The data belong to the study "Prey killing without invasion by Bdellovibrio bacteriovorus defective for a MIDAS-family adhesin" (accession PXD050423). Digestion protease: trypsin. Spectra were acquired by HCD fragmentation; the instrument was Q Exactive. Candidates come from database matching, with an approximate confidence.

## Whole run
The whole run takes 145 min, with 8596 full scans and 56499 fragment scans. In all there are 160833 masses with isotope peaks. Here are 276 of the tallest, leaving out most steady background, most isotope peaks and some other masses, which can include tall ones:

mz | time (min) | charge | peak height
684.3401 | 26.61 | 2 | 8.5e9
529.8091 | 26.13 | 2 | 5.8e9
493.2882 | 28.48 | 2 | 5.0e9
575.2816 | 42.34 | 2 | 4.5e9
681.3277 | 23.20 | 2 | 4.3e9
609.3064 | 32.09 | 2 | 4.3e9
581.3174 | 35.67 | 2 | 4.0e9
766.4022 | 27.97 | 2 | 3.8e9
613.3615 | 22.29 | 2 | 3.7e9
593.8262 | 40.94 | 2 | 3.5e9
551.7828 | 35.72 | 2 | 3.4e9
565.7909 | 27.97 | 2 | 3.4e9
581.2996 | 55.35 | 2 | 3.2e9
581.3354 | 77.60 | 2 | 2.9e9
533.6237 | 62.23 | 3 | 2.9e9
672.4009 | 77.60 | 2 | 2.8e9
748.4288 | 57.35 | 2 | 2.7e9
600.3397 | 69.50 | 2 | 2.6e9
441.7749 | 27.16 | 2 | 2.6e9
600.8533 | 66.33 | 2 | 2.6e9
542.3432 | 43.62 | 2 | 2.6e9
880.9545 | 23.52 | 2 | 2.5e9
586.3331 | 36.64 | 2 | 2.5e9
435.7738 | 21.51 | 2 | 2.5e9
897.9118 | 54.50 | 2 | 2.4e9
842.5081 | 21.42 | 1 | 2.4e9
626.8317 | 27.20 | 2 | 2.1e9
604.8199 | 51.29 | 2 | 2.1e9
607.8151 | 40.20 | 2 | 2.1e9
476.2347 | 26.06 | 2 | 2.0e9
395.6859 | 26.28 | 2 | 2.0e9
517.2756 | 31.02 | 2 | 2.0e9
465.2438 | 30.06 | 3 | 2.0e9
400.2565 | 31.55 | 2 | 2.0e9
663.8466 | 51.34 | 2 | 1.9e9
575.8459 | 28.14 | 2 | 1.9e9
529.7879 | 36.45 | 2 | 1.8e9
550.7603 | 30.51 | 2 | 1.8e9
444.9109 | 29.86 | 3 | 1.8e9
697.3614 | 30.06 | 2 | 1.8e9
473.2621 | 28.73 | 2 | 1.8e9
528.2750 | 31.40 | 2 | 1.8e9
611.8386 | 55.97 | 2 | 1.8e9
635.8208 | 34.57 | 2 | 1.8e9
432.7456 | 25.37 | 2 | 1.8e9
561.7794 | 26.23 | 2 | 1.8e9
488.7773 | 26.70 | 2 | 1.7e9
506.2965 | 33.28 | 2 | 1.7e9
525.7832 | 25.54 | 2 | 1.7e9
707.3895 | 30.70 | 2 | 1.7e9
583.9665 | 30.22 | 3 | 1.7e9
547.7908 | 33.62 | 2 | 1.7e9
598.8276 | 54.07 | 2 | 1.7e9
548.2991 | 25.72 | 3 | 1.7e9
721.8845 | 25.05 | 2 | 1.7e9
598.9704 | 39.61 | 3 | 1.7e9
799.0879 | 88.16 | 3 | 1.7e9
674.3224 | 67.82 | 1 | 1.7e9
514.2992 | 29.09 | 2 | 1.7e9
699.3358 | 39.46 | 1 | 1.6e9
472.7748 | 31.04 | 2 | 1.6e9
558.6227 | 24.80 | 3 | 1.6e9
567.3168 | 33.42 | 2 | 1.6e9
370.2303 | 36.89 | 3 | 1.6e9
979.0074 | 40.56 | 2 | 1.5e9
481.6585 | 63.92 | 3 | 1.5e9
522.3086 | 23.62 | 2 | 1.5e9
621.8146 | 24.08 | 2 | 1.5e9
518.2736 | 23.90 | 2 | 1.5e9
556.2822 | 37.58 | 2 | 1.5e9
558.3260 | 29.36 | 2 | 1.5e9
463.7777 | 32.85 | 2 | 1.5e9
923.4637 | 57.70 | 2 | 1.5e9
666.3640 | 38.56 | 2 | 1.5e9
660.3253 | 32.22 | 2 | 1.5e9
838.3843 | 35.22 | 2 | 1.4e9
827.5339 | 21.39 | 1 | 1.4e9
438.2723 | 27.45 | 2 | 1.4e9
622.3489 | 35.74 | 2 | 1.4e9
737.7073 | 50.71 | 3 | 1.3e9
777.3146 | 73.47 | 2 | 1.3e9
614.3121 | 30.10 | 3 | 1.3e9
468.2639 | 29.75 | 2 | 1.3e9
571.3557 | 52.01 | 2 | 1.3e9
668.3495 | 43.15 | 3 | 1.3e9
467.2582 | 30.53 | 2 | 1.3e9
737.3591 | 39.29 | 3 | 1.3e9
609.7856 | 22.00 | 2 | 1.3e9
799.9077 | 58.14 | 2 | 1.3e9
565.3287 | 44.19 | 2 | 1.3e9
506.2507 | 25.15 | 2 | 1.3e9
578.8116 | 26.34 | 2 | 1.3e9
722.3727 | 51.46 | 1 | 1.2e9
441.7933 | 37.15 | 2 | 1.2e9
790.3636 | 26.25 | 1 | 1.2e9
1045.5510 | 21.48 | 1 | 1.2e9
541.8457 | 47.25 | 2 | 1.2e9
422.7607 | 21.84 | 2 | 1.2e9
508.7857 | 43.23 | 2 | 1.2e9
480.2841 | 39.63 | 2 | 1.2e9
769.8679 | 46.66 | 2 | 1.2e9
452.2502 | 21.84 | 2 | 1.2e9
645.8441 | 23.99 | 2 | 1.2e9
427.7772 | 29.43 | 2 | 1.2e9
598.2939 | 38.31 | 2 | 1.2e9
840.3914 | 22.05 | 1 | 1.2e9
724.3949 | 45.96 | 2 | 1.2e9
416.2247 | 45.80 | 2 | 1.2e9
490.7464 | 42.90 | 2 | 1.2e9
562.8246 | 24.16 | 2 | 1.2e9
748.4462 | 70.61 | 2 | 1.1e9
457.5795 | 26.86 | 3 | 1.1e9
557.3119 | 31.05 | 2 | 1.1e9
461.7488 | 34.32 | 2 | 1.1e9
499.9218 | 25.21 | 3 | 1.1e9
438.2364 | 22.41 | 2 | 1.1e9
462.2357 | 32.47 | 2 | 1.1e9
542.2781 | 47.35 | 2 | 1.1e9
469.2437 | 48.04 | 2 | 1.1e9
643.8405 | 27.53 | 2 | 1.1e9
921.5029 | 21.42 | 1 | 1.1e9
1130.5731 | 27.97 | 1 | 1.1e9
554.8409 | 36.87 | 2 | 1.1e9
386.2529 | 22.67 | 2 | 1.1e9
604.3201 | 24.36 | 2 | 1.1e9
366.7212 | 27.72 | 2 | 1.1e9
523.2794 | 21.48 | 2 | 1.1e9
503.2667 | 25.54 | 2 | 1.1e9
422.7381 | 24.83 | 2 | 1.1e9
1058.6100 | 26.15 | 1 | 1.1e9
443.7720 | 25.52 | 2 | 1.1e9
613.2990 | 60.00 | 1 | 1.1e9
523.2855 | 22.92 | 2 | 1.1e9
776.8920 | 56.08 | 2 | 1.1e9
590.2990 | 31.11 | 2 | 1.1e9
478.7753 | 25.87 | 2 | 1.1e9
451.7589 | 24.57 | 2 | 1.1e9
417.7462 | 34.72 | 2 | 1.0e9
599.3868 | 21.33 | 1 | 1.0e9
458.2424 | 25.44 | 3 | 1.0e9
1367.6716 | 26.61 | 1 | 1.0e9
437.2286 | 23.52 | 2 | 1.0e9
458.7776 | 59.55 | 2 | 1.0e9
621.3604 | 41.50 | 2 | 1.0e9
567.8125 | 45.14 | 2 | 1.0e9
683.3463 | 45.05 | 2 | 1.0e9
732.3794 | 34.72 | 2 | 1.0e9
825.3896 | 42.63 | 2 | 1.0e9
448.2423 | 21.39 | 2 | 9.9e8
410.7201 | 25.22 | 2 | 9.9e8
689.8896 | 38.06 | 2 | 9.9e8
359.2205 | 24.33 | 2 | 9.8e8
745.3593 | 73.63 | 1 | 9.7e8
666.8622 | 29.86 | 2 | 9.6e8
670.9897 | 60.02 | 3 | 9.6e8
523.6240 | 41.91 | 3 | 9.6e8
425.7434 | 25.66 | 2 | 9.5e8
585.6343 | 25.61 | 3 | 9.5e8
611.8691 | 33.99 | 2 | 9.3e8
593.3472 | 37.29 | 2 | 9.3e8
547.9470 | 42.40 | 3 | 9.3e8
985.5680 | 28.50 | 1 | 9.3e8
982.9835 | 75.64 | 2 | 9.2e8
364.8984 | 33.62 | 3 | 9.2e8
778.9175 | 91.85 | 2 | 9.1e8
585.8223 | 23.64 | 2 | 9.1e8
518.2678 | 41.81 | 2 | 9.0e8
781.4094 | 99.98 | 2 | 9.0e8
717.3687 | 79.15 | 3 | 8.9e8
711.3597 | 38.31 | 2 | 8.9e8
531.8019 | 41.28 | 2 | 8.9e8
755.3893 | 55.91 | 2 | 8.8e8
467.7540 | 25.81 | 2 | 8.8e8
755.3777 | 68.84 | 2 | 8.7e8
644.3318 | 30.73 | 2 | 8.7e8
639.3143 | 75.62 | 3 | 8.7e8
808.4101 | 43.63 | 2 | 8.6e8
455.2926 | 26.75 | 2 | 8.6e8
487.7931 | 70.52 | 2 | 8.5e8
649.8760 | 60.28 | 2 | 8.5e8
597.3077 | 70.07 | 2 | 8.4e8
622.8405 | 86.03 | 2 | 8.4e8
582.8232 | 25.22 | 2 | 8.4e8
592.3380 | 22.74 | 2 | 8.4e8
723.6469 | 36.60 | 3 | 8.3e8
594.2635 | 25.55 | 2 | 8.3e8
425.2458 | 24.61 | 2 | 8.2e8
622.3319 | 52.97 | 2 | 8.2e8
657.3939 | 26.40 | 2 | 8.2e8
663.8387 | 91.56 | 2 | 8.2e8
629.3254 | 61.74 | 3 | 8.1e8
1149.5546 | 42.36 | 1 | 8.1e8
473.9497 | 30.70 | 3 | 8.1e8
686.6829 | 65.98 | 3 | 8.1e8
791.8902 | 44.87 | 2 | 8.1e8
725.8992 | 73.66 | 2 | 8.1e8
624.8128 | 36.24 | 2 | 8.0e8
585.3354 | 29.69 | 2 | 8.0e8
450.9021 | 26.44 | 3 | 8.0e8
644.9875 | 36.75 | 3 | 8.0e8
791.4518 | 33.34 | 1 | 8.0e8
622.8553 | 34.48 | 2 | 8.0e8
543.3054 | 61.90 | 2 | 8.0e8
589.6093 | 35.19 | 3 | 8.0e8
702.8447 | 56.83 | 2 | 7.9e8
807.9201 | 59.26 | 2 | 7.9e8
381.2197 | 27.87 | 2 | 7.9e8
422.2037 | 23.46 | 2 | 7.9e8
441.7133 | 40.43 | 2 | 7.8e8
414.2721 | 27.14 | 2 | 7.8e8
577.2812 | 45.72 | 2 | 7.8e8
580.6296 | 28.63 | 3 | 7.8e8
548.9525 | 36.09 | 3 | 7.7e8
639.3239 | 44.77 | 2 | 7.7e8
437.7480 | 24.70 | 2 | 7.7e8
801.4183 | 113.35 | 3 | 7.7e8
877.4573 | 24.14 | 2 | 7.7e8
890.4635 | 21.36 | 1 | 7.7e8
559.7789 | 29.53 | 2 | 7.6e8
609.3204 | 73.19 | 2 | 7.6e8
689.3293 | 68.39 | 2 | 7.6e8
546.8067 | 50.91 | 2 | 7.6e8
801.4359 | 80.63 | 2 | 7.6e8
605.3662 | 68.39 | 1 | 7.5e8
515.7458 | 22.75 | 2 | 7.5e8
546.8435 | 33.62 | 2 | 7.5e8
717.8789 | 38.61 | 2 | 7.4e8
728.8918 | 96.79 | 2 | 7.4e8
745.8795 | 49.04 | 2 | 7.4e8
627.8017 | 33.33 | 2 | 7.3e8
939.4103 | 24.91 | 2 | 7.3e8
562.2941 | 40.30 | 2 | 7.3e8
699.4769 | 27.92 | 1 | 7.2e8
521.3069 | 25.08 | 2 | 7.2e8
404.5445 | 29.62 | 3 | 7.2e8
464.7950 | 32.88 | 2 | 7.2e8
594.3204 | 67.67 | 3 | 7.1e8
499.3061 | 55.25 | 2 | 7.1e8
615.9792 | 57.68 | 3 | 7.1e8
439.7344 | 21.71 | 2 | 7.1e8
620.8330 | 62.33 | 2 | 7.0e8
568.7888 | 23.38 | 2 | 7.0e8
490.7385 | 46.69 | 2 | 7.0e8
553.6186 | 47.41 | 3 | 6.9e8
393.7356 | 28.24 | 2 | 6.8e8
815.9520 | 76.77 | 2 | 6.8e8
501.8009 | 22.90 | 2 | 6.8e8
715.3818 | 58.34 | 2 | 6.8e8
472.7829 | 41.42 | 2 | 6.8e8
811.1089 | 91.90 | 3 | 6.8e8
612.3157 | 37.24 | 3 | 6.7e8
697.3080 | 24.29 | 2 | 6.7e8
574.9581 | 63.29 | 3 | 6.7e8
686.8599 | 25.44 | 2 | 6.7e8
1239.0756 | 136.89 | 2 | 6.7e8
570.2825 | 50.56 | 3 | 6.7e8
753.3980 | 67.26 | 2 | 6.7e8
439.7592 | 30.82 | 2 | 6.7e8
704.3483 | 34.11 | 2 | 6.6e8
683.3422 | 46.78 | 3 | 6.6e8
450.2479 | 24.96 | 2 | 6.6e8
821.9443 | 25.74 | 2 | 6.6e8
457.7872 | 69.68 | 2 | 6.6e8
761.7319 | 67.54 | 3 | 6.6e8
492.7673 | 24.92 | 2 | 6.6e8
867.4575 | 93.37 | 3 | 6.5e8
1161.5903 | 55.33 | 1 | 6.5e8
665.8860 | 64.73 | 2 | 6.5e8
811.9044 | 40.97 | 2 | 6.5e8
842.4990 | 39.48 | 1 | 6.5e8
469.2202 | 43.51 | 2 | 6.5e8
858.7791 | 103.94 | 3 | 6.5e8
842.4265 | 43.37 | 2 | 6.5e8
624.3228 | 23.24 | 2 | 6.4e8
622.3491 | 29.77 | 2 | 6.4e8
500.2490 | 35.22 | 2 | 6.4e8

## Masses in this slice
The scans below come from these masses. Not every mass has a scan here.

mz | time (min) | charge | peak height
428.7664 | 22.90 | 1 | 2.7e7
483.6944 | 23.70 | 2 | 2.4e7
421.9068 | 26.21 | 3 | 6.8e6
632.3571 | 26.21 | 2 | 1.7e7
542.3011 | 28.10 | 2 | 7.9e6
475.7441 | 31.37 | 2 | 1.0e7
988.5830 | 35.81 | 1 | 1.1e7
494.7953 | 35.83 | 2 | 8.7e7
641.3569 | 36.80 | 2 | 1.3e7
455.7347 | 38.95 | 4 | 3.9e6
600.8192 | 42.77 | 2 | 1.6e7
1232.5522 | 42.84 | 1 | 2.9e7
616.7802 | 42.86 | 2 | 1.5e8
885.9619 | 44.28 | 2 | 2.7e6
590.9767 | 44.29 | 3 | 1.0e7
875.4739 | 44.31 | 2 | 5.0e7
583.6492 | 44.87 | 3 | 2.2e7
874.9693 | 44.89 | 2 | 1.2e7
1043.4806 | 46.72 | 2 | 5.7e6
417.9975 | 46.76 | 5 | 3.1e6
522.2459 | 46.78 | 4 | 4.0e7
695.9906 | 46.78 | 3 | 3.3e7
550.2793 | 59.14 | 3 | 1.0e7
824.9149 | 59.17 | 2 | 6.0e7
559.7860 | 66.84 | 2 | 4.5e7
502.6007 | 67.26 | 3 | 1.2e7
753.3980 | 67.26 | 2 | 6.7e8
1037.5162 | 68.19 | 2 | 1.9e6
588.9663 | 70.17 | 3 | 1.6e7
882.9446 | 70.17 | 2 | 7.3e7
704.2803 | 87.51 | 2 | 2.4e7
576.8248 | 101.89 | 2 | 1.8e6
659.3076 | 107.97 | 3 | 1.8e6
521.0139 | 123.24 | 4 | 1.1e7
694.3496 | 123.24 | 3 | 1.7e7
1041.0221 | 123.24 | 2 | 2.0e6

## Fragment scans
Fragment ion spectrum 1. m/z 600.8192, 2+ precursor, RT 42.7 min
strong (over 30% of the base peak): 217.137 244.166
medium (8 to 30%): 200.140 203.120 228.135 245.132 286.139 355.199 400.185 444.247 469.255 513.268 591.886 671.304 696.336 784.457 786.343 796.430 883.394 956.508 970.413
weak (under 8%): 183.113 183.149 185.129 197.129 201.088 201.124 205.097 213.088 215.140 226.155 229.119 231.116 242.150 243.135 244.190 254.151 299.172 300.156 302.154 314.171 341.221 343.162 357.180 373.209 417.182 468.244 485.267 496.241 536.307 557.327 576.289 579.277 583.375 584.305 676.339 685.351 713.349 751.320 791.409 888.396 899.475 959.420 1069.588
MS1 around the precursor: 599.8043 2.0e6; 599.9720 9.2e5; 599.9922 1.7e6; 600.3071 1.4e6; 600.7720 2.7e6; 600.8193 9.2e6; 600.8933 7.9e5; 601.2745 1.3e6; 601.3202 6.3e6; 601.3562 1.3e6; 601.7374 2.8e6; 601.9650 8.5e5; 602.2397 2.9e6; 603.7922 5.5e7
Proposed sequence: MLGDLNIAEPK, probability 99%
Fragment ions: 185.129: IA internal | 200.140: LN-CO internal | 201.088: AE internal | 201.124: DL-CO internal | 217.137: a2 | 226.155: y2-H2O | 228.135: LN internal | 229.119: DL internal | 244.166: y2 | 245.132: b2 | 286.139: LGD internal | 299.172: NIA internal | 302.154: b3 | 314.171: IAE internal | 341.221: LNI internal | 343.162: DLN internal | 355.199: y3-H2O | 373.209: y3 | 400.185: GDLN internal | 417.182: b4 | 444.247: y4 | 557.327: y5 | 784.457: y7 | 899.475: y8 | 956.508: y9 | 1069.588: y10

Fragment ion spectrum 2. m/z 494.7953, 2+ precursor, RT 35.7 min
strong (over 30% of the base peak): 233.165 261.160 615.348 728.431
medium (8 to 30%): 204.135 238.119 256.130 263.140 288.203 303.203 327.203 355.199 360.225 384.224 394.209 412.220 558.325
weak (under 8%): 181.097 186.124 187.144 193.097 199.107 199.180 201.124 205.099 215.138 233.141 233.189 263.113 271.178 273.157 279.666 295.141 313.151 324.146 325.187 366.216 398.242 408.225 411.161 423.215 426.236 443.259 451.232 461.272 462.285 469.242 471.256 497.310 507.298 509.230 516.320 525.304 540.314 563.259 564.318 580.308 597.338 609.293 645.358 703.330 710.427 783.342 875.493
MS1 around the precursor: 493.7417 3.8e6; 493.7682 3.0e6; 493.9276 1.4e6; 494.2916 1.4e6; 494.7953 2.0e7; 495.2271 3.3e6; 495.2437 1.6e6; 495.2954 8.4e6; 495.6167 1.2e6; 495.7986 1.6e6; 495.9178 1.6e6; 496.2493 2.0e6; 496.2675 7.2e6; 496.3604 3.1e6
Proposed sequence: LFLGPTGVGK, probability 99%
Fragment ions: 181.097: PT-H2O internal | 186.124: y2-H2O | 199.107: PT internal | 204.135: y2 | 233.165: a2 | 238.119: GPT-H2O internal | 256.130: GPT internal | 261.160: b2 | 279.666: y6++ | 303.203: y3 | 313.151: GPTG internal | 355.199: PTGV internal | 360.225: y4 | 412.220: PTGVG internal | 443.259: y5-H2O | 461.272: y5 | 540.314: y6-H2O | 558.325: y6 | 597.338: y7-H2O | 615.348: y7 | 710.427: y8-H2O | 728.431: y8 | 875.493: y9

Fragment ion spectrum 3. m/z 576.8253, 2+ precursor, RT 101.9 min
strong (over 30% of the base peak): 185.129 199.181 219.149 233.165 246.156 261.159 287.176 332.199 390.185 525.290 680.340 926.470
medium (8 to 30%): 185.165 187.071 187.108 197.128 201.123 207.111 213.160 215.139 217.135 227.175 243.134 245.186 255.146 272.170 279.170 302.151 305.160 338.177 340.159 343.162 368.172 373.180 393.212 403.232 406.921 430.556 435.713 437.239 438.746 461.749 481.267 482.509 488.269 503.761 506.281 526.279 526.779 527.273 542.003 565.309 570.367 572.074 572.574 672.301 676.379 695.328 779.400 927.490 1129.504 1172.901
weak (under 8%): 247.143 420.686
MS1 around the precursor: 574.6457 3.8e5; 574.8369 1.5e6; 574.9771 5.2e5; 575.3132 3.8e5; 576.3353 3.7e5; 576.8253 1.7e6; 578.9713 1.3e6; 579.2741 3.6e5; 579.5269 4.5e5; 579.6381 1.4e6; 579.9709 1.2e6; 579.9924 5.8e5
Proposed sequence: LLFVDNIYR, probability 85%
Fragment ions: 199.181: a2 | 227.175: b2 | 338.177: y2 | 565.309: y4 | 680.340: y5 | 779.400: y6 | 926.470: y7

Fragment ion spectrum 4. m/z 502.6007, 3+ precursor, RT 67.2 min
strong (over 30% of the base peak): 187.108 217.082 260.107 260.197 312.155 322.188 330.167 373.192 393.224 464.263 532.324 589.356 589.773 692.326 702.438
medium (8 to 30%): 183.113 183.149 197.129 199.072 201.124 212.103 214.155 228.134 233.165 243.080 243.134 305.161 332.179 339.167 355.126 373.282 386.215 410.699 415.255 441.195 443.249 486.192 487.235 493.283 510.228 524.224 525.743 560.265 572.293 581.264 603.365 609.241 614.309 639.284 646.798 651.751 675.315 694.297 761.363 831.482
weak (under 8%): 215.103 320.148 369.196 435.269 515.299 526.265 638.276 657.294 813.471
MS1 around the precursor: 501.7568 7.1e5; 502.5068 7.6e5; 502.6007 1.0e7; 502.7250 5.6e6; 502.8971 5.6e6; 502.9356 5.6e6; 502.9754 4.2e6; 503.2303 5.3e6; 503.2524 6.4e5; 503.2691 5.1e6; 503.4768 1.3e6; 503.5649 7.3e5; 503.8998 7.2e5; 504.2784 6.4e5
Proposed sequence: MQLNSTEISELIK, probability 99%
Fragment ions: 243.080: b2-NH3 | 260.107: b2 | 260.197: y2 | 312.155: EIS-H2O internal | 330.167: EIS internal | 373.192: b3 | 373.282: y3 | 443.249: ISEL internal | 487.235: b4 | 589.356: y5 | 675.315: b6 | 702.438: y6 | 813.471: y7-H2O | 831.482: y7

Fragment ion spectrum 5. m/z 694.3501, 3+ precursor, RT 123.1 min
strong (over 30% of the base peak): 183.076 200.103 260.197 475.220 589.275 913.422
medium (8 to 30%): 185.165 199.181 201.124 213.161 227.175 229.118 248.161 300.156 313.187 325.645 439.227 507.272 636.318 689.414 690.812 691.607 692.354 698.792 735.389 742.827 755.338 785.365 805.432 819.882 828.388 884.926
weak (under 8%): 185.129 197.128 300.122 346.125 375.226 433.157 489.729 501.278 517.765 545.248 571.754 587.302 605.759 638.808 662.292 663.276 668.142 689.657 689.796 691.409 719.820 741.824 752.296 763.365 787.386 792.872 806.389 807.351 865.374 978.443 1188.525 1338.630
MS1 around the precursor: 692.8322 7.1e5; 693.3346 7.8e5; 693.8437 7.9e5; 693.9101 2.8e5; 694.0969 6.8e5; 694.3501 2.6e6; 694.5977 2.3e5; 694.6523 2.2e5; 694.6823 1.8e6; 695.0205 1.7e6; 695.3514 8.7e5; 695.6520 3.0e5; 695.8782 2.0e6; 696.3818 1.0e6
Proposed sequence: AQLLADLADLDVLSTEDLK with a calcium ion in place of two protons (+37.947 Da) (unlocalised), probability 90%
Fragment ions: 183.076: b2-NH3 | 200.103: b2 | 260.197: y2 | 300.156: LAD internal | 313.187: b3 | 346.125: TED internal | 375.226: y3 | 433.157: STED internal | 587.302: y5-H2O | 692.354: y6 | 763.365: b7 | 792.872: y14++ | 805.432: y7 | 819.882: y15-NH3++ | 828.388: y15++ | 884.926: y16++

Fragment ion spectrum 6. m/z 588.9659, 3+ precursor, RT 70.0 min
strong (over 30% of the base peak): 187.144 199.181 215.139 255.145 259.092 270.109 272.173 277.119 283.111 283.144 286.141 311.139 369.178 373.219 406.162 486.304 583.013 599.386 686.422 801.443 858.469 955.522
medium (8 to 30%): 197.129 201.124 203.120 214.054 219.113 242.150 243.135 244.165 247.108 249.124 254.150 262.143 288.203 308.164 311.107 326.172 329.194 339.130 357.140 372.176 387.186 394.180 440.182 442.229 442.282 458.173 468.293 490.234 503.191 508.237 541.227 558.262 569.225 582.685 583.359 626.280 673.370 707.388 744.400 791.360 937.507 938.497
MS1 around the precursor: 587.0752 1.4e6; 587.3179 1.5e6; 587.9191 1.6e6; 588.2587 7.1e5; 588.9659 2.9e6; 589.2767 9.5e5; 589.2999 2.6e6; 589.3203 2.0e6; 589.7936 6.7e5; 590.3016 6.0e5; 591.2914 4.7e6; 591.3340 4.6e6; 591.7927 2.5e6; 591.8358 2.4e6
Proposed sequence: YFEELQPGDSLLTPR, probability 99%
Fragment ions: 187.144: LT-CO internal | 197.129: LT-H2O internal | 201.124: SL internal | 215.139: LT internal | 242.150: LQ internal | 243.135: EL internal | 249.124: FE-CO internal | 255.145: y2-NH3 | 259.092: EE internal | 270.109: PGD internal | 272.173: y2 | 277.119: FE internal | 283.144: a2 | 311.139: b2 | 357.140: PGDS internal | 372.176: EEL internal | 373.219: y3 | 406.162: FEE internal | 440.182: b3 | 468.293: y4-H2O | 486.304: y4 | 541.227: a4 | 569.225: b4 | 599.386: y5 | 686.422: y6 | 801.443: y7 | 858.469: y8 | 937.507: y9-H2O | 938.497: y9-NH3 | 955.522: y9

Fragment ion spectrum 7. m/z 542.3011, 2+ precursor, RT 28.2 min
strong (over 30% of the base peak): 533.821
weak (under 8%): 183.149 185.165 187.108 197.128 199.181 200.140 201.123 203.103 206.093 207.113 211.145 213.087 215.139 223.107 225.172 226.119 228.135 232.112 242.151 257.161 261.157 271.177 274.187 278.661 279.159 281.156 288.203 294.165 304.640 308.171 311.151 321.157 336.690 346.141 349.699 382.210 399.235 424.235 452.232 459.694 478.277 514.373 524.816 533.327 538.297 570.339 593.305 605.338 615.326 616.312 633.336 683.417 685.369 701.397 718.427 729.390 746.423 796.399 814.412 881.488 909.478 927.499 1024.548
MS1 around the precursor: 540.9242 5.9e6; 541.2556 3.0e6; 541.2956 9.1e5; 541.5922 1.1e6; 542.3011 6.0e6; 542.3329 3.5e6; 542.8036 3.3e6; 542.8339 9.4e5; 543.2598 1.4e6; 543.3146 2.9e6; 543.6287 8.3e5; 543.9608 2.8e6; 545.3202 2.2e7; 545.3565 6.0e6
Proposed sequence: RLEFSIYR, probability 99%
Fragment ions: 308.171: b5-H2O++ | 321.157: y2-NH3 | 382.210: b3-NH3 | 399.235: b3 | 538.297: y4 | 605.338: a5 | 615.326: b5-H2O | 616.312: b5-NH3 | 633.336: b5 | 685.369: y5 | 718.427: a6 | 729.390: b6-NH3 | 746.423: b6 | 796.399: y6-H2O | 814.412: y6 | 881.488: a7 | 909.478: b7 | 927.499: y7

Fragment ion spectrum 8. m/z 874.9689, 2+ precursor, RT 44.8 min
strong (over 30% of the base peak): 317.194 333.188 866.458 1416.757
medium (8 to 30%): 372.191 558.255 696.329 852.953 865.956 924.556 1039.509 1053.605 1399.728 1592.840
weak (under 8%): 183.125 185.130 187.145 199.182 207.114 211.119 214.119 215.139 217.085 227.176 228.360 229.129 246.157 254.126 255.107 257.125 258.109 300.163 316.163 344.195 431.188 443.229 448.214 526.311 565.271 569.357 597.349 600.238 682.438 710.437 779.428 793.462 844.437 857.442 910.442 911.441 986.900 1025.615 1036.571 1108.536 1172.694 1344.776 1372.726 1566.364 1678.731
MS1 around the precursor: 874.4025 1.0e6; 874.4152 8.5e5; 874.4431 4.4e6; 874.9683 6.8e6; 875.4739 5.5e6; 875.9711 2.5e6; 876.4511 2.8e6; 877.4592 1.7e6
Proposed sequence: RAIANAITLEFTDGTR, probability 99%
Fragment ions: 185.130: AI internal | 187.145: IT-CO internal | 211.119: b2-NH3 | 215.139: IT internal | 257.125: ANA internal | 316.163: y3-NH3 | 333.188: y3 | 431.188: y4-NH3 | 448.214: y4 | 526.311: b5 | 569.357: a6 | 597.349: b6 | 682.438: a7 | 696.329: y6 | 710.437: b7 | 793.462: b8-H2O | 865.956: prec-H2O++ | 866.458: prec-NH3++ | 924.556: b9 | 1025.615: a10 | 1036.571: b10-NH3 | 1039.509: y9 | 1053.605: b10 | 1399.728: b13-NH3 | 1416.757: b13 | 1592.840: y15

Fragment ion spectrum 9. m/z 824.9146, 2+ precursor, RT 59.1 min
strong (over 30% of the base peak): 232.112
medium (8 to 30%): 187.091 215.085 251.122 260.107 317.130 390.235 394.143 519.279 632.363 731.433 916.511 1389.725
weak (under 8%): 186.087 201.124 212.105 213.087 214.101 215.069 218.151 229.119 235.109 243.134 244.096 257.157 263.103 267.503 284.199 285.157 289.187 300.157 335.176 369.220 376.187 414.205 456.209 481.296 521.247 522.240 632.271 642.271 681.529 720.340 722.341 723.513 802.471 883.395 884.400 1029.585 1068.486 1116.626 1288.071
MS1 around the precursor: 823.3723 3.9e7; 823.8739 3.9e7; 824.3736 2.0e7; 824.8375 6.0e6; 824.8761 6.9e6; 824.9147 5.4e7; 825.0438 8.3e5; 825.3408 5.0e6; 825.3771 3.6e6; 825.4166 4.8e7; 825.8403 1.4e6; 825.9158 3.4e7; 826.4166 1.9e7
Proposed sequence: C[Carbamidomethyl]VGTDSINAVLETAAK, probability 99%
Fragment ions: 186.087: NA internal | 201.124: y2-NH3 | 218.151: y2 | 232.112: a2 | 243.134: LE internal | 260.107: b2 | 284.199: AVL internal | 285.157: NAV internal | 289.187: y3 | 317.130: b3 | 390.235: y4 | 519.279: y5 | 632.363: y6 | 731.433: y7 | 802.471: y8 | 916.511: y9 | 1116.626: y11 | 1389.725: y14

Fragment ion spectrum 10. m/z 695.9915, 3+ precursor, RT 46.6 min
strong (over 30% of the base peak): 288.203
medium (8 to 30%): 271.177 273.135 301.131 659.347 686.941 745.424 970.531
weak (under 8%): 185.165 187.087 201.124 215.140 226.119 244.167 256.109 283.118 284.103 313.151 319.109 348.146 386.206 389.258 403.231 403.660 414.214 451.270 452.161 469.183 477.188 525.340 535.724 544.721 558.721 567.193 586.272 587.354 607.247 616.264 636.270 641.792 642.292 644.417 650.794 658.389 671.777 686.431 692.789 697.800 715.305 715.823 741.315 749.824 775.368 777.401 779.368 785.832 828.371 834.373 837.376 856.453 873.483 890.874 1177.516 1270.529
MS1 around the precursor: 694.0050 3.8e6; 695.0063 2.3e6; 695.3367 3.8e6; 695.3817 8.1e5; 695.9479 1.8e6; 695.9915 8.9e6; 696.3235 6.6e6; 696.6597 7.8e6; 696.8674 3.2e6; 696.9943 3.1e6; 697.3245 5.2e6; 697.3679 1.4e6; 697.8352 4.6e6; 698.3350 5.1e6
Proposed sequence: NWIDKEEYPQSAAIDLR with a calcium ion in place of two protons (+37.947 Da); the site is not settled, probability 90%
Fragment ions: 226.119: PQ internal | 271.177: y2-NH3 | 273.135: a2 | 283.118: b2-H2O | 284.103: b2-NH3 | 288.203: y2 | 301.131: b2 | 313.151: PQS internal | 386.206: y3-NH3 | 403.231: y3 | 414.214: b3 | 477.188: b7++ | 558.721: b8++ | 587.354: y5 | 607.247: b9++ | 641.792: y11-H2O++ | 642.292: y11-NH3++ | 650.794: y11++ | 658.389: y6 | 741.315: b12-H2O++ | 745.424: y7 | 779.368: y13++ | 785.832: b13++ | 828.371: y14-NH3++ | 856.453: y8-NH3 | 873.483: y8 | 890.874: b15-H2O++ | 970.531: y9

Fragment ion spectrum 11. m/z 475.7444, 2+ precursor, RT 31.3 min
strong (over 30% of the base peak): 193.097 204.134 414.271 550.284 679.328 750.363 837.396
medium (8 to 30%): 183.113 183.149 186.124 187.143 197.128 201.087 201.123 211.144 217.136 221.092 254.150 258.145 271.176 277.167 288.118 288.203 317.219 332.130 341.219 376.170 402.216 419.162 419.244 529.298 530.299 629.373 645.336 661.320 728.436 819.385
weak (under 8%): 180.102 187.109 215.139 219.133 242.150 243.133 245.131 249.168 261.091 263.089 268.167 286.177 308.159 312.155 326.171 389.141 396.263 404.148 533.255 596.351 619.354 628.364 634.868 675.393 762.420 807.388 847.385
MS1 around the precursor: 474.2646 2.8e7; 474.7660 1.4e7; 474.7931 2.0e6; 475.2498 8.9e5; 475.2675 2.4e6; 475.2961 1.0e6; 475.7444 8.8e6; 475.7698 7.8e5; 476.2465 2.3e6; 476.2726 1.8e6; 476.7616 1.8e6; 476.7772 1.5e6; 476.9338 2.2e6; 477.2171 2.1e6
Proposed sequence: LSAEMMLR, probability 99%
Fragment ions: 183.113: b2-H2O | 201.087: AE internal | 201.123: b2 | 217.136: ML-CO internal | 245.131: ML internal | 254.150: b3-H2O | 261.091: EM internal | 263.089: MM internal | 271.176: y2-NH3 | 288.118: SAE internal | 288.203: y2 | 332.130: AEM internal | 376.170: MML internal | 402.216: y3-NH3 | 419.162: SAEM internal | 419.244: y3 | 533.255: y4-NH3 | 550.284: y4 | 661.320: y5-H2O | 679.328: y5 | 750.363: y6 | 819.385: y7-H2O | 837.396: y7

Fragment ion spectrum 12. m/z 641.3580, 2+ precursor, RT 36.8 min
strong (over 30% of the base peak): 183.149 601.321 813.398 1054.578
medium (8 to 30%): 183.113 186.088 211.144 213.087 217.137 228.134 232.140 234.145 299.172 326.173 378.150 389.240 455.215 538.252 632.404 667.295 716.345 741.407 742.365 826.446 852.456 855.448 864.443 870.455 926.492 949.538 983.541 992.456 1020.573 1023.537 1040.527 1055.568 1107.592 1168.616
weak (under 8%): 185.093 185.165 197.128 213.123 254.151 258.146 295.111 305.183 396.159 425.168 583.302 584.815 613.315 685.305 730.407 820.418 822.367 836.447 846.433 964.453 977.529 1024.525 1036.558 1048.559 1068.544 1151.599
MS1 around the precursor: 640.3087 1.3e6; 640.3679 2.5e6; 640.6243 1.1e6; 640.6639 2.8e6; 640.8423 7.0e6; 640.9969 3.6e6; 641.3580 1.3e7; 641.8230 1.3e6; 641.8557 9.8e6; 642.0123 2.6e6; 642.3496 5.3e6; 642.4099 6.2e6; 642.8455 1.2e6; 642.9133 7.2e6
Proposed sequence: not identified

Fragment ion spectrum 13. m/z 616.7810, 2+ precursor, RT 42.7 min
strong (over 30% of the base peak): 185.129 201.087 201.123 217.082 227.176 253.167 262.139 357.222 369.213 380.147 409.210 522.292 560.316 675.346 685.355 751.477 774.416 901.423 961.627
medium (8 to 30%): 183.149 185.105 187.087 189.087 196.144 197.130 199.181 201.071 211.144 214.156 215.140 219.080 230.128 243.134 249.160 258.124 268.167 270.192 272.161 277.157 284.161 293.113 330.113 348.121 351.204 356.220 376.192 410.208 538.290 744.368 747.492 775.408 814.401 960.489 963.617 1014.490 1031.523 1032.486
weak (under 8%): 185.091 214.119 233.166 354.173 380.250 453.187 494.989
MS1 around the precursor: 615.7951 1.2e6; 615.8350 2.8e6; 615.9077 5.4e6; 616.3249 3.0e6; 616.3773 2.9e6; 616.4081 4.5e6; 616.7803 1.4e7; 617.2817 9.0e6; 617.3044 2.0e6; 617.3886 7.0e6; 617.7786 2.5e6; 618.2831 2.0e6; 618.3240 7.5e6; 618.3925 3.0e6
Proposed sequence: AEMSEYLFDK, probability 99%
Fragment ions: 201.087: b2 | 262.139: y2 | 330.113: EMS-H2O internal | 348.121: EMS internal | 380.147: SEY internal | 409.210: y3 | 522.292: y4 | 685.355: y5 | 814.401: y6 | 901.423: y7 | 1032.486: y8

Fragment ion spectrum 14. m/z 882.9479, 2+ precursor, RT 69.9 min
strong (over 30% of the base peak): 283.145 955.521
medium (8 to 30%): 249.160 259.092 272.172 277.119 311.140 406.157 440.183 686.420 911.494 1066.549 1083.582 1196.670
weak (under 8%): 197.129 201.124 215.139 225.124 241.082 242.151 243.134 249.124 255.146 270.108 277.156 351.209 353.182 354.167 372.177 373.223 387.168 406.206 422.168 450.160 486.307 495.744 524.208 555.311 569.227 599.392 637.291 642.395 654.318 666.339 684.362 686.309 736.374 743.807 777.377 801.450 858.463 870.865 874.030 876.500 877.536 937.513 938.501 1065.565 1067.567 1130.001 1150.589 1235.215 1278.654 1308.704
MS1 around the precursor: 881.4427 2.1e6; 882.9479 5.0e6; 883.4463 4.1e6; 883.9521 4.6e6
Same neutral mass as scan 6, at another charge and at about the same time. Shared peaks include that scan's y2, y3, y4, y5, y6, y7, y8 and y9.
Proposed sequence: YFEELQPGDSLLTPR, probability 99%
Fragment ions: 197.129: LT-H2O internal | 201.124: SL internal | 215.139: LT internal | 225.124: EL-H2O internal | 241.082: EE-H2O internal | 242.151: LQ internal | 243.134: EL internal | 249.124: FE-CO internal | 255.146: y2-NH3 | 259.092: EE internal | 270.108: PGD internal | 272.172: y2 | 277.119: FE internal | 283.145: a2 | 311.140: b2 | 354.167: EEL-H2O internal | 372.177: EEL internal | 373.223: y3 | 422.168: b3-H2O | 440.183: b3 | 486.307: y4 | 569.227: b4 | 599.392: y5 | 686.420: y6 | 801.450: y7 | 858.463: y8 | 937.513: y9-H2O | 938.501: y9-NH3 | 955.521: y9 | 1065.565: y10-H2O | 1066.549: y10-NH3 | 1083.582: y10 | 1196.670: y11

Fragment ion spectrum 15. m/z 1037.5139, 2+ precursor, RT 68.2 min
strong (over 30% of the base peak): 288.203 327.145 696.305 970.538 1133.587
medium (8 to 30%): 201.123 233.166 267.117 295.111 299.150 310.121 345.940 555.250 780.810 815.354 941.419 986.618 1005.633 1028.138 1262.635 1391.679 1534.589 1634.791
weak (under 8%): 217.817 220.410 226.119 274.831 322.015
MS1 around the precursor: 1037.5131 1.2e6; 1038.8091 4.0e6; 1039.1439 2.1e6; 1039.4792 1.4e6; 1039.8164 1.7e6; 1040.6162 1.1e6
Proposed sequence: [Delta:H(2)C(2)]-NWIDKEEYPQSAAIDLR, probability 75%
Fragment ions: 226.119: PQ internal | 288.203: y2 | 299.150: a2 | 310.121: b2-NH3 | 327.145: b2 | 555.250: b4 | 941.419: b7 | 970.538: y9 | 1133.587: y10 | 1262.635: y11 | 1391.679: y12 | 1634.791: y14

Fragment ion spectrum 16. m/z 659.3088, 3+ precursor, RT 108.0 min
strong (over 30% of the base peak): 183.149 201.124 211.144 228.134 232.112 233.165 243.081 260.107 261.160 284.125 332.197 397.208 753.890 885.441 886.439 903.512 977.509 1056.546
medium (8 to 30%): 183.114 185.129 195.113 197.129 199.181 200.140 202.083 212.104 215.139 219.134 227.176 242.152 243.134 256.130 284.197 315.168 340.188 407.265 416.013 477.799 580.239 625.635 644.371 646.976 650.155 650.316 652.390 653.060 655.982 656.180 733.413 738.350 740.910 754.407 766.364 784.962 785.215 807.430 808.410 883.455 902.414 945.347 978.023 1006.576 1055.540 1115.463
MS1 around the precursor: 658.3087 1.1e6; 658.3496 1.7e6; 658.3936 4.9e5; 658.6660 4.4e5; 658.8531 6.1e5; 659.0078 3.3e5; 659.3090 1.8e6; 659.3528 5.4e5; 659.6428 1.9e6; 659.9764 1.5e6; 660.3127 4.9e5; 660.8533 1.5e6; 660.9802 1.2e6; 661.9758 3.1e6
Proposed sequence: unassigned

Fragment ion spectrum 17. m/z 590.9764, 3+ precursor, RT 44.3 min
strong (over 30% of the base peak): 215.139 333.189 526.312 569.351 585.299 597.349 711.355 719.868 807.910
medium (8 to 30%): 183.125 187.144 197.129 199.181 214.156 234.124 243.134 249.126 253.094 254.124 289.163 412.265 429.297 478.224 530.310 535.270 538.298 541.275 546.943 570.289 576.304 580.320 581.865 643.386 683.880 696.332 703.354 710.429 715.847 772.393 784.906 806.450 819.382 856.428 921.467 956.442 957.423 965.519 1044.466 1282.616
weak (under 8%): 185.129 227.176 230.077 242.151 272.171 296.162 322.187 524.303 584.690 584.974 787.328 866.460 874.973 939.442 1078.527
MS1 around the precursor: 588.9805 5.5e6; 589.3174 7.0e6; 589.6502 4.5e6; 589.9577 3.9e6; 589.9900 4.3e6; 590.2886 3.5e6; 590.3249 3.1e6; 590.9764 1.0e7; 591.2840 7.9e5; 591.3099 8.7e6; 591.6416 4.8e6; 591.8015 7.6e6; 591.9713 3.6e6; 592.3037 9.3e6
Compared with scan 8, this peptide measures about 21.98 Da heavier. The peaks in common include scan 8's b5, b6, b7, y3 and y6.
Proposed sequence: RAIANAITLEFTDGTR + a sodium ion in place of a proton (+21.982 Da) (site open), probability 90%
Fragment ions: 185.129: AI internal | 187.144: IT-CO internal | 197.129: IT-H2O internal | 215.139: IT internal | 249.126: FT internal | 333.189: y3 | 412.265: b4 | 526.312: b5 | 538.298: b10++ | 569.351: a6 | 580.320: b6-NH3 | 584.974: prec-H2O+++ | 585.299: prec-NH3+++ | 597.349: b6 | 696.332: y6 | 710.429: b7 | 711.355: b13-NH3++ | 715.847: y13++ | 719.868: b13++ | 772.393: y14++ | 807.910: y15++ | 1044.466: y9-NH3

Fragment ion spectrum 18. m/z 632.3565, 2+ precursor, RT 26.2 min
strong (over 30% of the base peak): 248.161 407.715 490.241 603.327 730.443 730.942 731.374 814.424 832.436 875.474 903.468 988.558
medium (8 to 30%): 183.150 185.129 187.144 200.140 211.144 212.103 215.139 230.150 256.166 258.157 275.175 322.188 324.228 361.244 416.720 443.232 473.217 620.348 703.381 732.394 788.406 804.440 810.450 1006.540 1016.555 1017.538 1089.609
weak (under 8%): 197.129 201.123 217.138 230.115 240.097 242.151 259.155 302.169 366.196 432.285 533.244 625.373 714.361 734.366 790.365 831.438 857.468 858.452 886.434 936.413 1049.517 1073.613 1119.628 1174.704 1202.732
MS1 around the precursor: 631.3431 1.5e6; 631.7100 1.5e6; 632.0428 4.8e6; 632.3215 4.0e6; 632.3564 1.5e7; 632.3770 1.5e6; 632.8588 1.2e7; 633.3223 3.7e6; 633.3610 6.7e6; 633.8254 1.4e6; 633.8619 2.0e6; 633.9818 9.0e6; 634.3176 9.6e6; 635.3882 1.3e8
Proposed sequence: RFADLQTALTK, probability 99%
Fragment ions: 185.129: AL internal | 187.144: LT-CO internal | 197.129: LT-H2O internal | 212.103: QT-H2O internal | 215.139: LT internal | 230.115: QT internal | 230.150: y2-H2O | 242.151: LQ internal | 248.161: y2 | 302.169: b5++ | 361.244: y3 | 366.196: b6++ | 407.715: b7-H2O++ | 416.720: b7++ | 432.285: y4 | 443.232: b8-H2O++ | 473.217: b4-NH3 | 490.241: b4 | 603.327: b5 | 714.361: b6-NH3 | 804.440: a7 | 814.424: b7-H2O | 832.436: b7 | 875.474: a8 | 903.468: b8 | 988.558: a9 | 1016.555: b9

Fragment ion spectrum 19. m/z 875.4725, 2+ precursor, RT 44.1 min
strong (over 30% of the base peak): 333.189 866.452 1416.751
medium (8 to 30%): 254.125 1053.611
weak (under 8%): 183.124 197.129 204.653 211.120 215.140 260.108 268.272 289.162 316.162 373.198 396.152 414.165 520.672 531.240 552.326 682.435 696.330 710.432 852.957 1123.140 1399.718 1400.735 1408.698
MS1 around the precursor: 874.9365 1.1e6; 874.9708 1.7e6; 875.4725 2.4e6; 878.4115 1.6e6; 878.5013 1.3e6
Proposed sequence: RAIANAITLEFTDGTR at M+1, probability 85%
Fragment ions: 197.129: IT-H2O internal | 211.120: b2-NH3 | 215.140: IT internal | 316.162: y3-NH3 | 333.189: y3 | 682.435: a7 | 696.330: y6 | 710.432: b7 | 866.452: prec-NH3++ | 1053.611: b10 | 1399.718: b13-NH3 | 1408.698: y13 | 1416.751: b13

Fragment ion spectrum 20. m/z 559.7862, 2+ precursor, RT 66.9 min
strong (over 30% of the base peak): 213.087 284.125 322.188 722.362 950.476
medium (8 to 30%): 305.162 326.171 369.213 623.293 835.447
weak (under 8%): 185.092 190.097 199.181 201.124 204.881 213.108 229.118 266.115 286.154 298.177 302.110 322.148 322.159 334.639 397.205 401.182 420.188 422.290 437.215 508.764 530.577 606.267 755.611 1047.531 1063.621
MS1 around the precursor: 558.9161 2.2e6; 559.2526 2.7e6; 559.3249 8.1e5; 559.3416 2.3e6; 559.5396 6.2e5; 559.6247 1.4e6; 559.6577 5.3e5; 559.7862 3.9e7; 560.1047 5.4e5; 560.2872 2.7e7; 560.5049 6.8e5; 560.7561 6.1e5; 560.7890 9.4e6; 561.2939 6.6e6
Proposed sequence: APDIVWDFR, probability 99%
Fragment ions: 185.092: PD-CO internal | 201.124: DI-CO internal | 213.087: PD internal | 229.118: DI internal | 266.115: b3-H2O | 284.125: b3 | 286.154: VW internal | 305.162: y2-NH3 | 322.188: y2 | 326.171: PDI internal | 369.213: a4 | 397.205: b4 | 401.182: VWD internal | 420.188: y3-NH3 | 437.215: y3 | 606.267: y4-NH3 | 623.293: y4 | 722.362: y5 | 835.447: y6 | 950.476: y7 | 1047.531: y8

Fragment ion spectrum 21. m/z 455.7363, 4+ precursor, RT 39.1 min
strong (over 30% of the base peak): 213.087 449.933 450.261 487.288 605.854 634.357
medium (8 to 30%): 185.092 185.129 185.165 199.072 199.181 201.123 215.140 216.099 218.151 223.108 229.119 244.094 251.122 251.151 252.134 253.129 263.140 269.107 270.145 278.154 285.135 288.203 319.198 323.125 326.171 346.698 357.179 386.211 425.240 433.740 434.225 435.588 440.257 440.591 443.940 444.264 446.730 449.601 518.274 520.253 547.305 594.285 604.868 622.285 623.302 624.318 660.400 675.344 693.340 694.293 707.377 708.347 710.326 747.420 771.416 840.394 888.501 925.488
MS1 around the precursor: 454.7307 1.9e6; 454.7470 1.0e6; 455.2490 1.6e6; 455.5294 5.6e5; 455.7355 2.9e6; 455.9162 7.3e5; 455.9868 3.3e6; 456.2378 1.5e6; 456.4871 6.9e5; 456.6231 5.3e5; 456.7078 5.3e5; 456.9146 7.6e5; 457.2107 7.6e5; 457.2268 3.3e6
Proposed sequence: NELPDLVMHHFPATAK, probability 99%
Fragment ions: 201.123: y2-NH3 | 216.099: a2 | 218.151: y2 | 244.094: b2 | 252.134: PAT-H2O internal | 270.145: PAT internal | 319.198: y3 | 326.171: LPD internal | 357.179: b3 | 386.211: y7++ | 425.240: PDLV internal | 487.288: y5 | 634.357: y6 | 675.344: y12-NH3++ | 693.340: PDLVMH internal | 771.416: y7

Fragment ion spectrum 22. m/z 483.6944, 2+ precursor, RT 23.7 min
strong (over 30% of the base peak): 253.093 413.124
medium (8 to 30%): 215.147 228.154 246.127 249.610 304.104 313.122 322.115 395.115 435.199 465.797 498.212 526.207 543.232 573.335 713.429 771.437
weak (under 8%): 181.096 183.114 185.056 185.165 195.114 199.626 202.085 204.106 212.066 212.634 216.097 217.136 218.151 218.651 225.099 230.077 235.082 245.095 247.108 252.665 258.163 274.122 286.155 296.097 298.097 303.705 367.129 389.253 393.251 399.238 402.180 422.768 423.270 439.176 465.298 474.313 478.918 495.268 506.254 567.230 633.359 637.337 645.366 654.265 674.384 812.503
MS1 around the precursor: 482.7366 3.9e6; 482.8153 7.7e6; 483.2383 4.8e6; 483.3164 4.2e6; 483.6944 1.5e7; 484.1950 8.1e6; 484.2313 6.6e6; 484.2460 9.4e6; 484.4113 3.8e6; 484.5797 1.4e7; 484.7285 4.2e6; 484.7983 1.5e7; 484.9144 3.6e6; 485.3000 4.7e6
Proposed sequence: DHC[Carbamidomethyl]IQYM, probability 70%
Fragment ions: 225.099: a2 | 235.082: b2-H2O | 253.093: b2 | 313.122: y2 | 395.115: b3-H2O | 402.180: C[Carbamidomethyl]IQ internal | 413.124: b3 | 498.212: a4 | 526.207: b4 | 654.265: b5

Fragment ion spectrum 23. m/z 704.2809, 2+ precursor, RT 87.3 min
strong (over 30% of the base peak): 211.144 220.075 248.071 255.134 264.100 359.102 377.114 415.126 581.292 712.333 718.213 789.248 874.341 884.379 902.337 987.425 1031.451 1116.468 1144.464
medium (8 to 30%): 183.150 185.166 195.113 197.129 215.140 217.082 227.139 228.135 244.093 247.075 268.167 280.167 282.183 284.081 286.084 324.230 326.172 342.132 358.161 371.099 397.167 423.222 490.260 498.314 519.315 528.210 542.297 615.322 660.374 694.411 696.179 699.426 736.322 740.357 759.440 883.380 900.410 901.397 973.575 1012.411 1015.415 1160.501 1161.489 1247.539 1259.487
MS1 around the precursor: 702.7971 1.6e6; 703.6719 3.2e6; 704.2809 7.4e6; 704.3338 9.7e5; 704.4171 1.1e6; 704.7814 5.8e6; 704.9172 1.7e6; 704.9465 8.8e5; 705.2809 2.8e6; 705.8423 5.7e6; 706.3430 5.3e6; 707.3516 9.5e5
Proposed sequence: C[Carbamidomethyl]SEFGDAIIENM with a sodium ion in place of a proton (+21.982 Da); the site is not settled, probability 90%
Fragment ions: 217.082: SE internal | 220.075: a2 | 244.093: EN internal | 247.075: y2-NH3 | 248.071: b2 | 264.100: y2 | 359.102: b3-H2O | 377.114: b3 | 718.213: b6 | 789.248: b7 | 874.341: a8 | 884.379: y8 | 902.337: b8 | 987.425: a9 | 1015.415: b9 | 1031.451: y9 | 1116.468: a10 | 1144.464: b10 | 1160.501: y10 | 1247.539: y11

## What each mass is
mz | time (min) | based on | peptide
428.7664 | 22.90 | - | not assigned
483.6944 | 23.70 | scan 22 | DHC[Carbamidomethyl]IQYM (uncertain)
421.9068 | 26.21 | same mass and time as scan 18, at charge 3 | RFADLQTALTK
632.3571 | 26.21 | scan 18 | RFADLQTALTK
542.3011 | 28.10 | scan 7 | RLEFSIYR
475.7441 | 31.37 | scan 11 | LSAEMMLR
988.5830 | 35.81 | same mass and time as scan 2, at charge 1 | LFLGPTGVGK
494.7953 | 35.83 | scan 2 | LFLGPTGVGK
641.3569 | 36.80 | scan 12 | not assigned
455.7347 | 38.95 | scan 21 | NELPDLVMHHFPATAK
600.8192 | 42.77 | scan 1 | MLGDLNIAEPK
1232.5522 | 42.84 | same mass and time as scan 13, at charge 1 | AEMSEYLFDK
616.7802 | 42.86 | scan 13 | AEMSEYLFDK
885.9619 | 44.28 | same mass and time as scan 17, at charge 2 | RAIANAITLEFTDGTR + a sodium ion in place of a proton (+21.982 Da) (site open)
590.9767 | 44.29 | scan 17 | RAIANAITLEFTDGTR plus a sodium ion in place of a proton (+21.982 Da), site not determined
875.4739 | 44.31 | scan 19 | RAIANAITLEFTDGTR at M+1
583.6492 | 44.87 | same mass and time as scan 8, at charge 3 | RAIANAITLEFTDGTR
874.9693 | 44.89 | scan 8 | RAIANAITLEFTDGTR
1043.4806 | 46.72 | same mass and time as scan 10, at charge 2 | NWIDKEEYPQSAAIDLR, carrying a calcium ion in place of two protons (+37.947 Da) at an undetermined site
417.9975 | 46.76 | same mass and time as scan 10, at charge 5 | NWIDKEEYPQSAAIDLR + a calcium ion in place of two protons (+37.947 Da) (site open)
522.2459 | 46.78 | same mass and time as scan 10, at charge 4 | NWIDKEEYPQSAAIDLR, carrying a calcium ion in place of two protons (+37.947 Da) at an undetermined site
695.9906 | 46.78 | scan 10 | NWIDKEEYPQSAAIDLR and a calcium ion in place of two protons (+37.947 Da), position not fixed by the fragments
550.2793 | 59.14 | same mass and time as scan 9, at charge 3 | C[Carbamidomethyl]VGTDSINAVLETAAK
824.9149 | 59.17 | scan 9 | C[Carbamidomethyl]VGTDSINAVLETAAK
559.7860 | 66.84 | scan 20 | APDIVWDFR
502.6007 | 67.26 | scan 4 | MQLNSTEISELIK
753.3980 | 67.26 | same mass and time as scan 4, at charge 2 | MQLNSTEISELIK
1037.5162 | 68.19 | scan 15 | [Delta:H(2)C(2)]-NWIDKEEYPQSAAIDLR (uncertain)
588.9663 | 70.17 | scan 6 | YFEELQPGDSLLTPR
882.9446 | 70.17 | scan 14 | YFEELQPGDSLLTPR
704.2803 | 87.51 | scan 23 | C[Carbamidomethyl]SEFGDAIIENM with a sodium ion in place of a proton (+21.982 Da); the site is not settled
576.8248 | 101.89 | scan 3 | LLFVDNIYR
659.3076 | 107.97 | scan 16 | not assigned
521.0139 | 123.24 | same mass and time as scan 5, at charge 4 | AQLLADLADLDVLSTEDLK, carrying a calcium ion in place of two protons (+37.947 Da) at an undetermined site
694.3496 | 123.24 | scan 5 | AQLLADLADLDVLSTEDLK + a calcium ion in place of two protons (+37.947 Da) (site open)
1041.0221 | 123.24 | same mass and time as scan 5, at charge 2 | AQLLADLADLDVLSTEDLK, carrying a calcium ion in place of two protons (+37.947 Da) at an undetermined site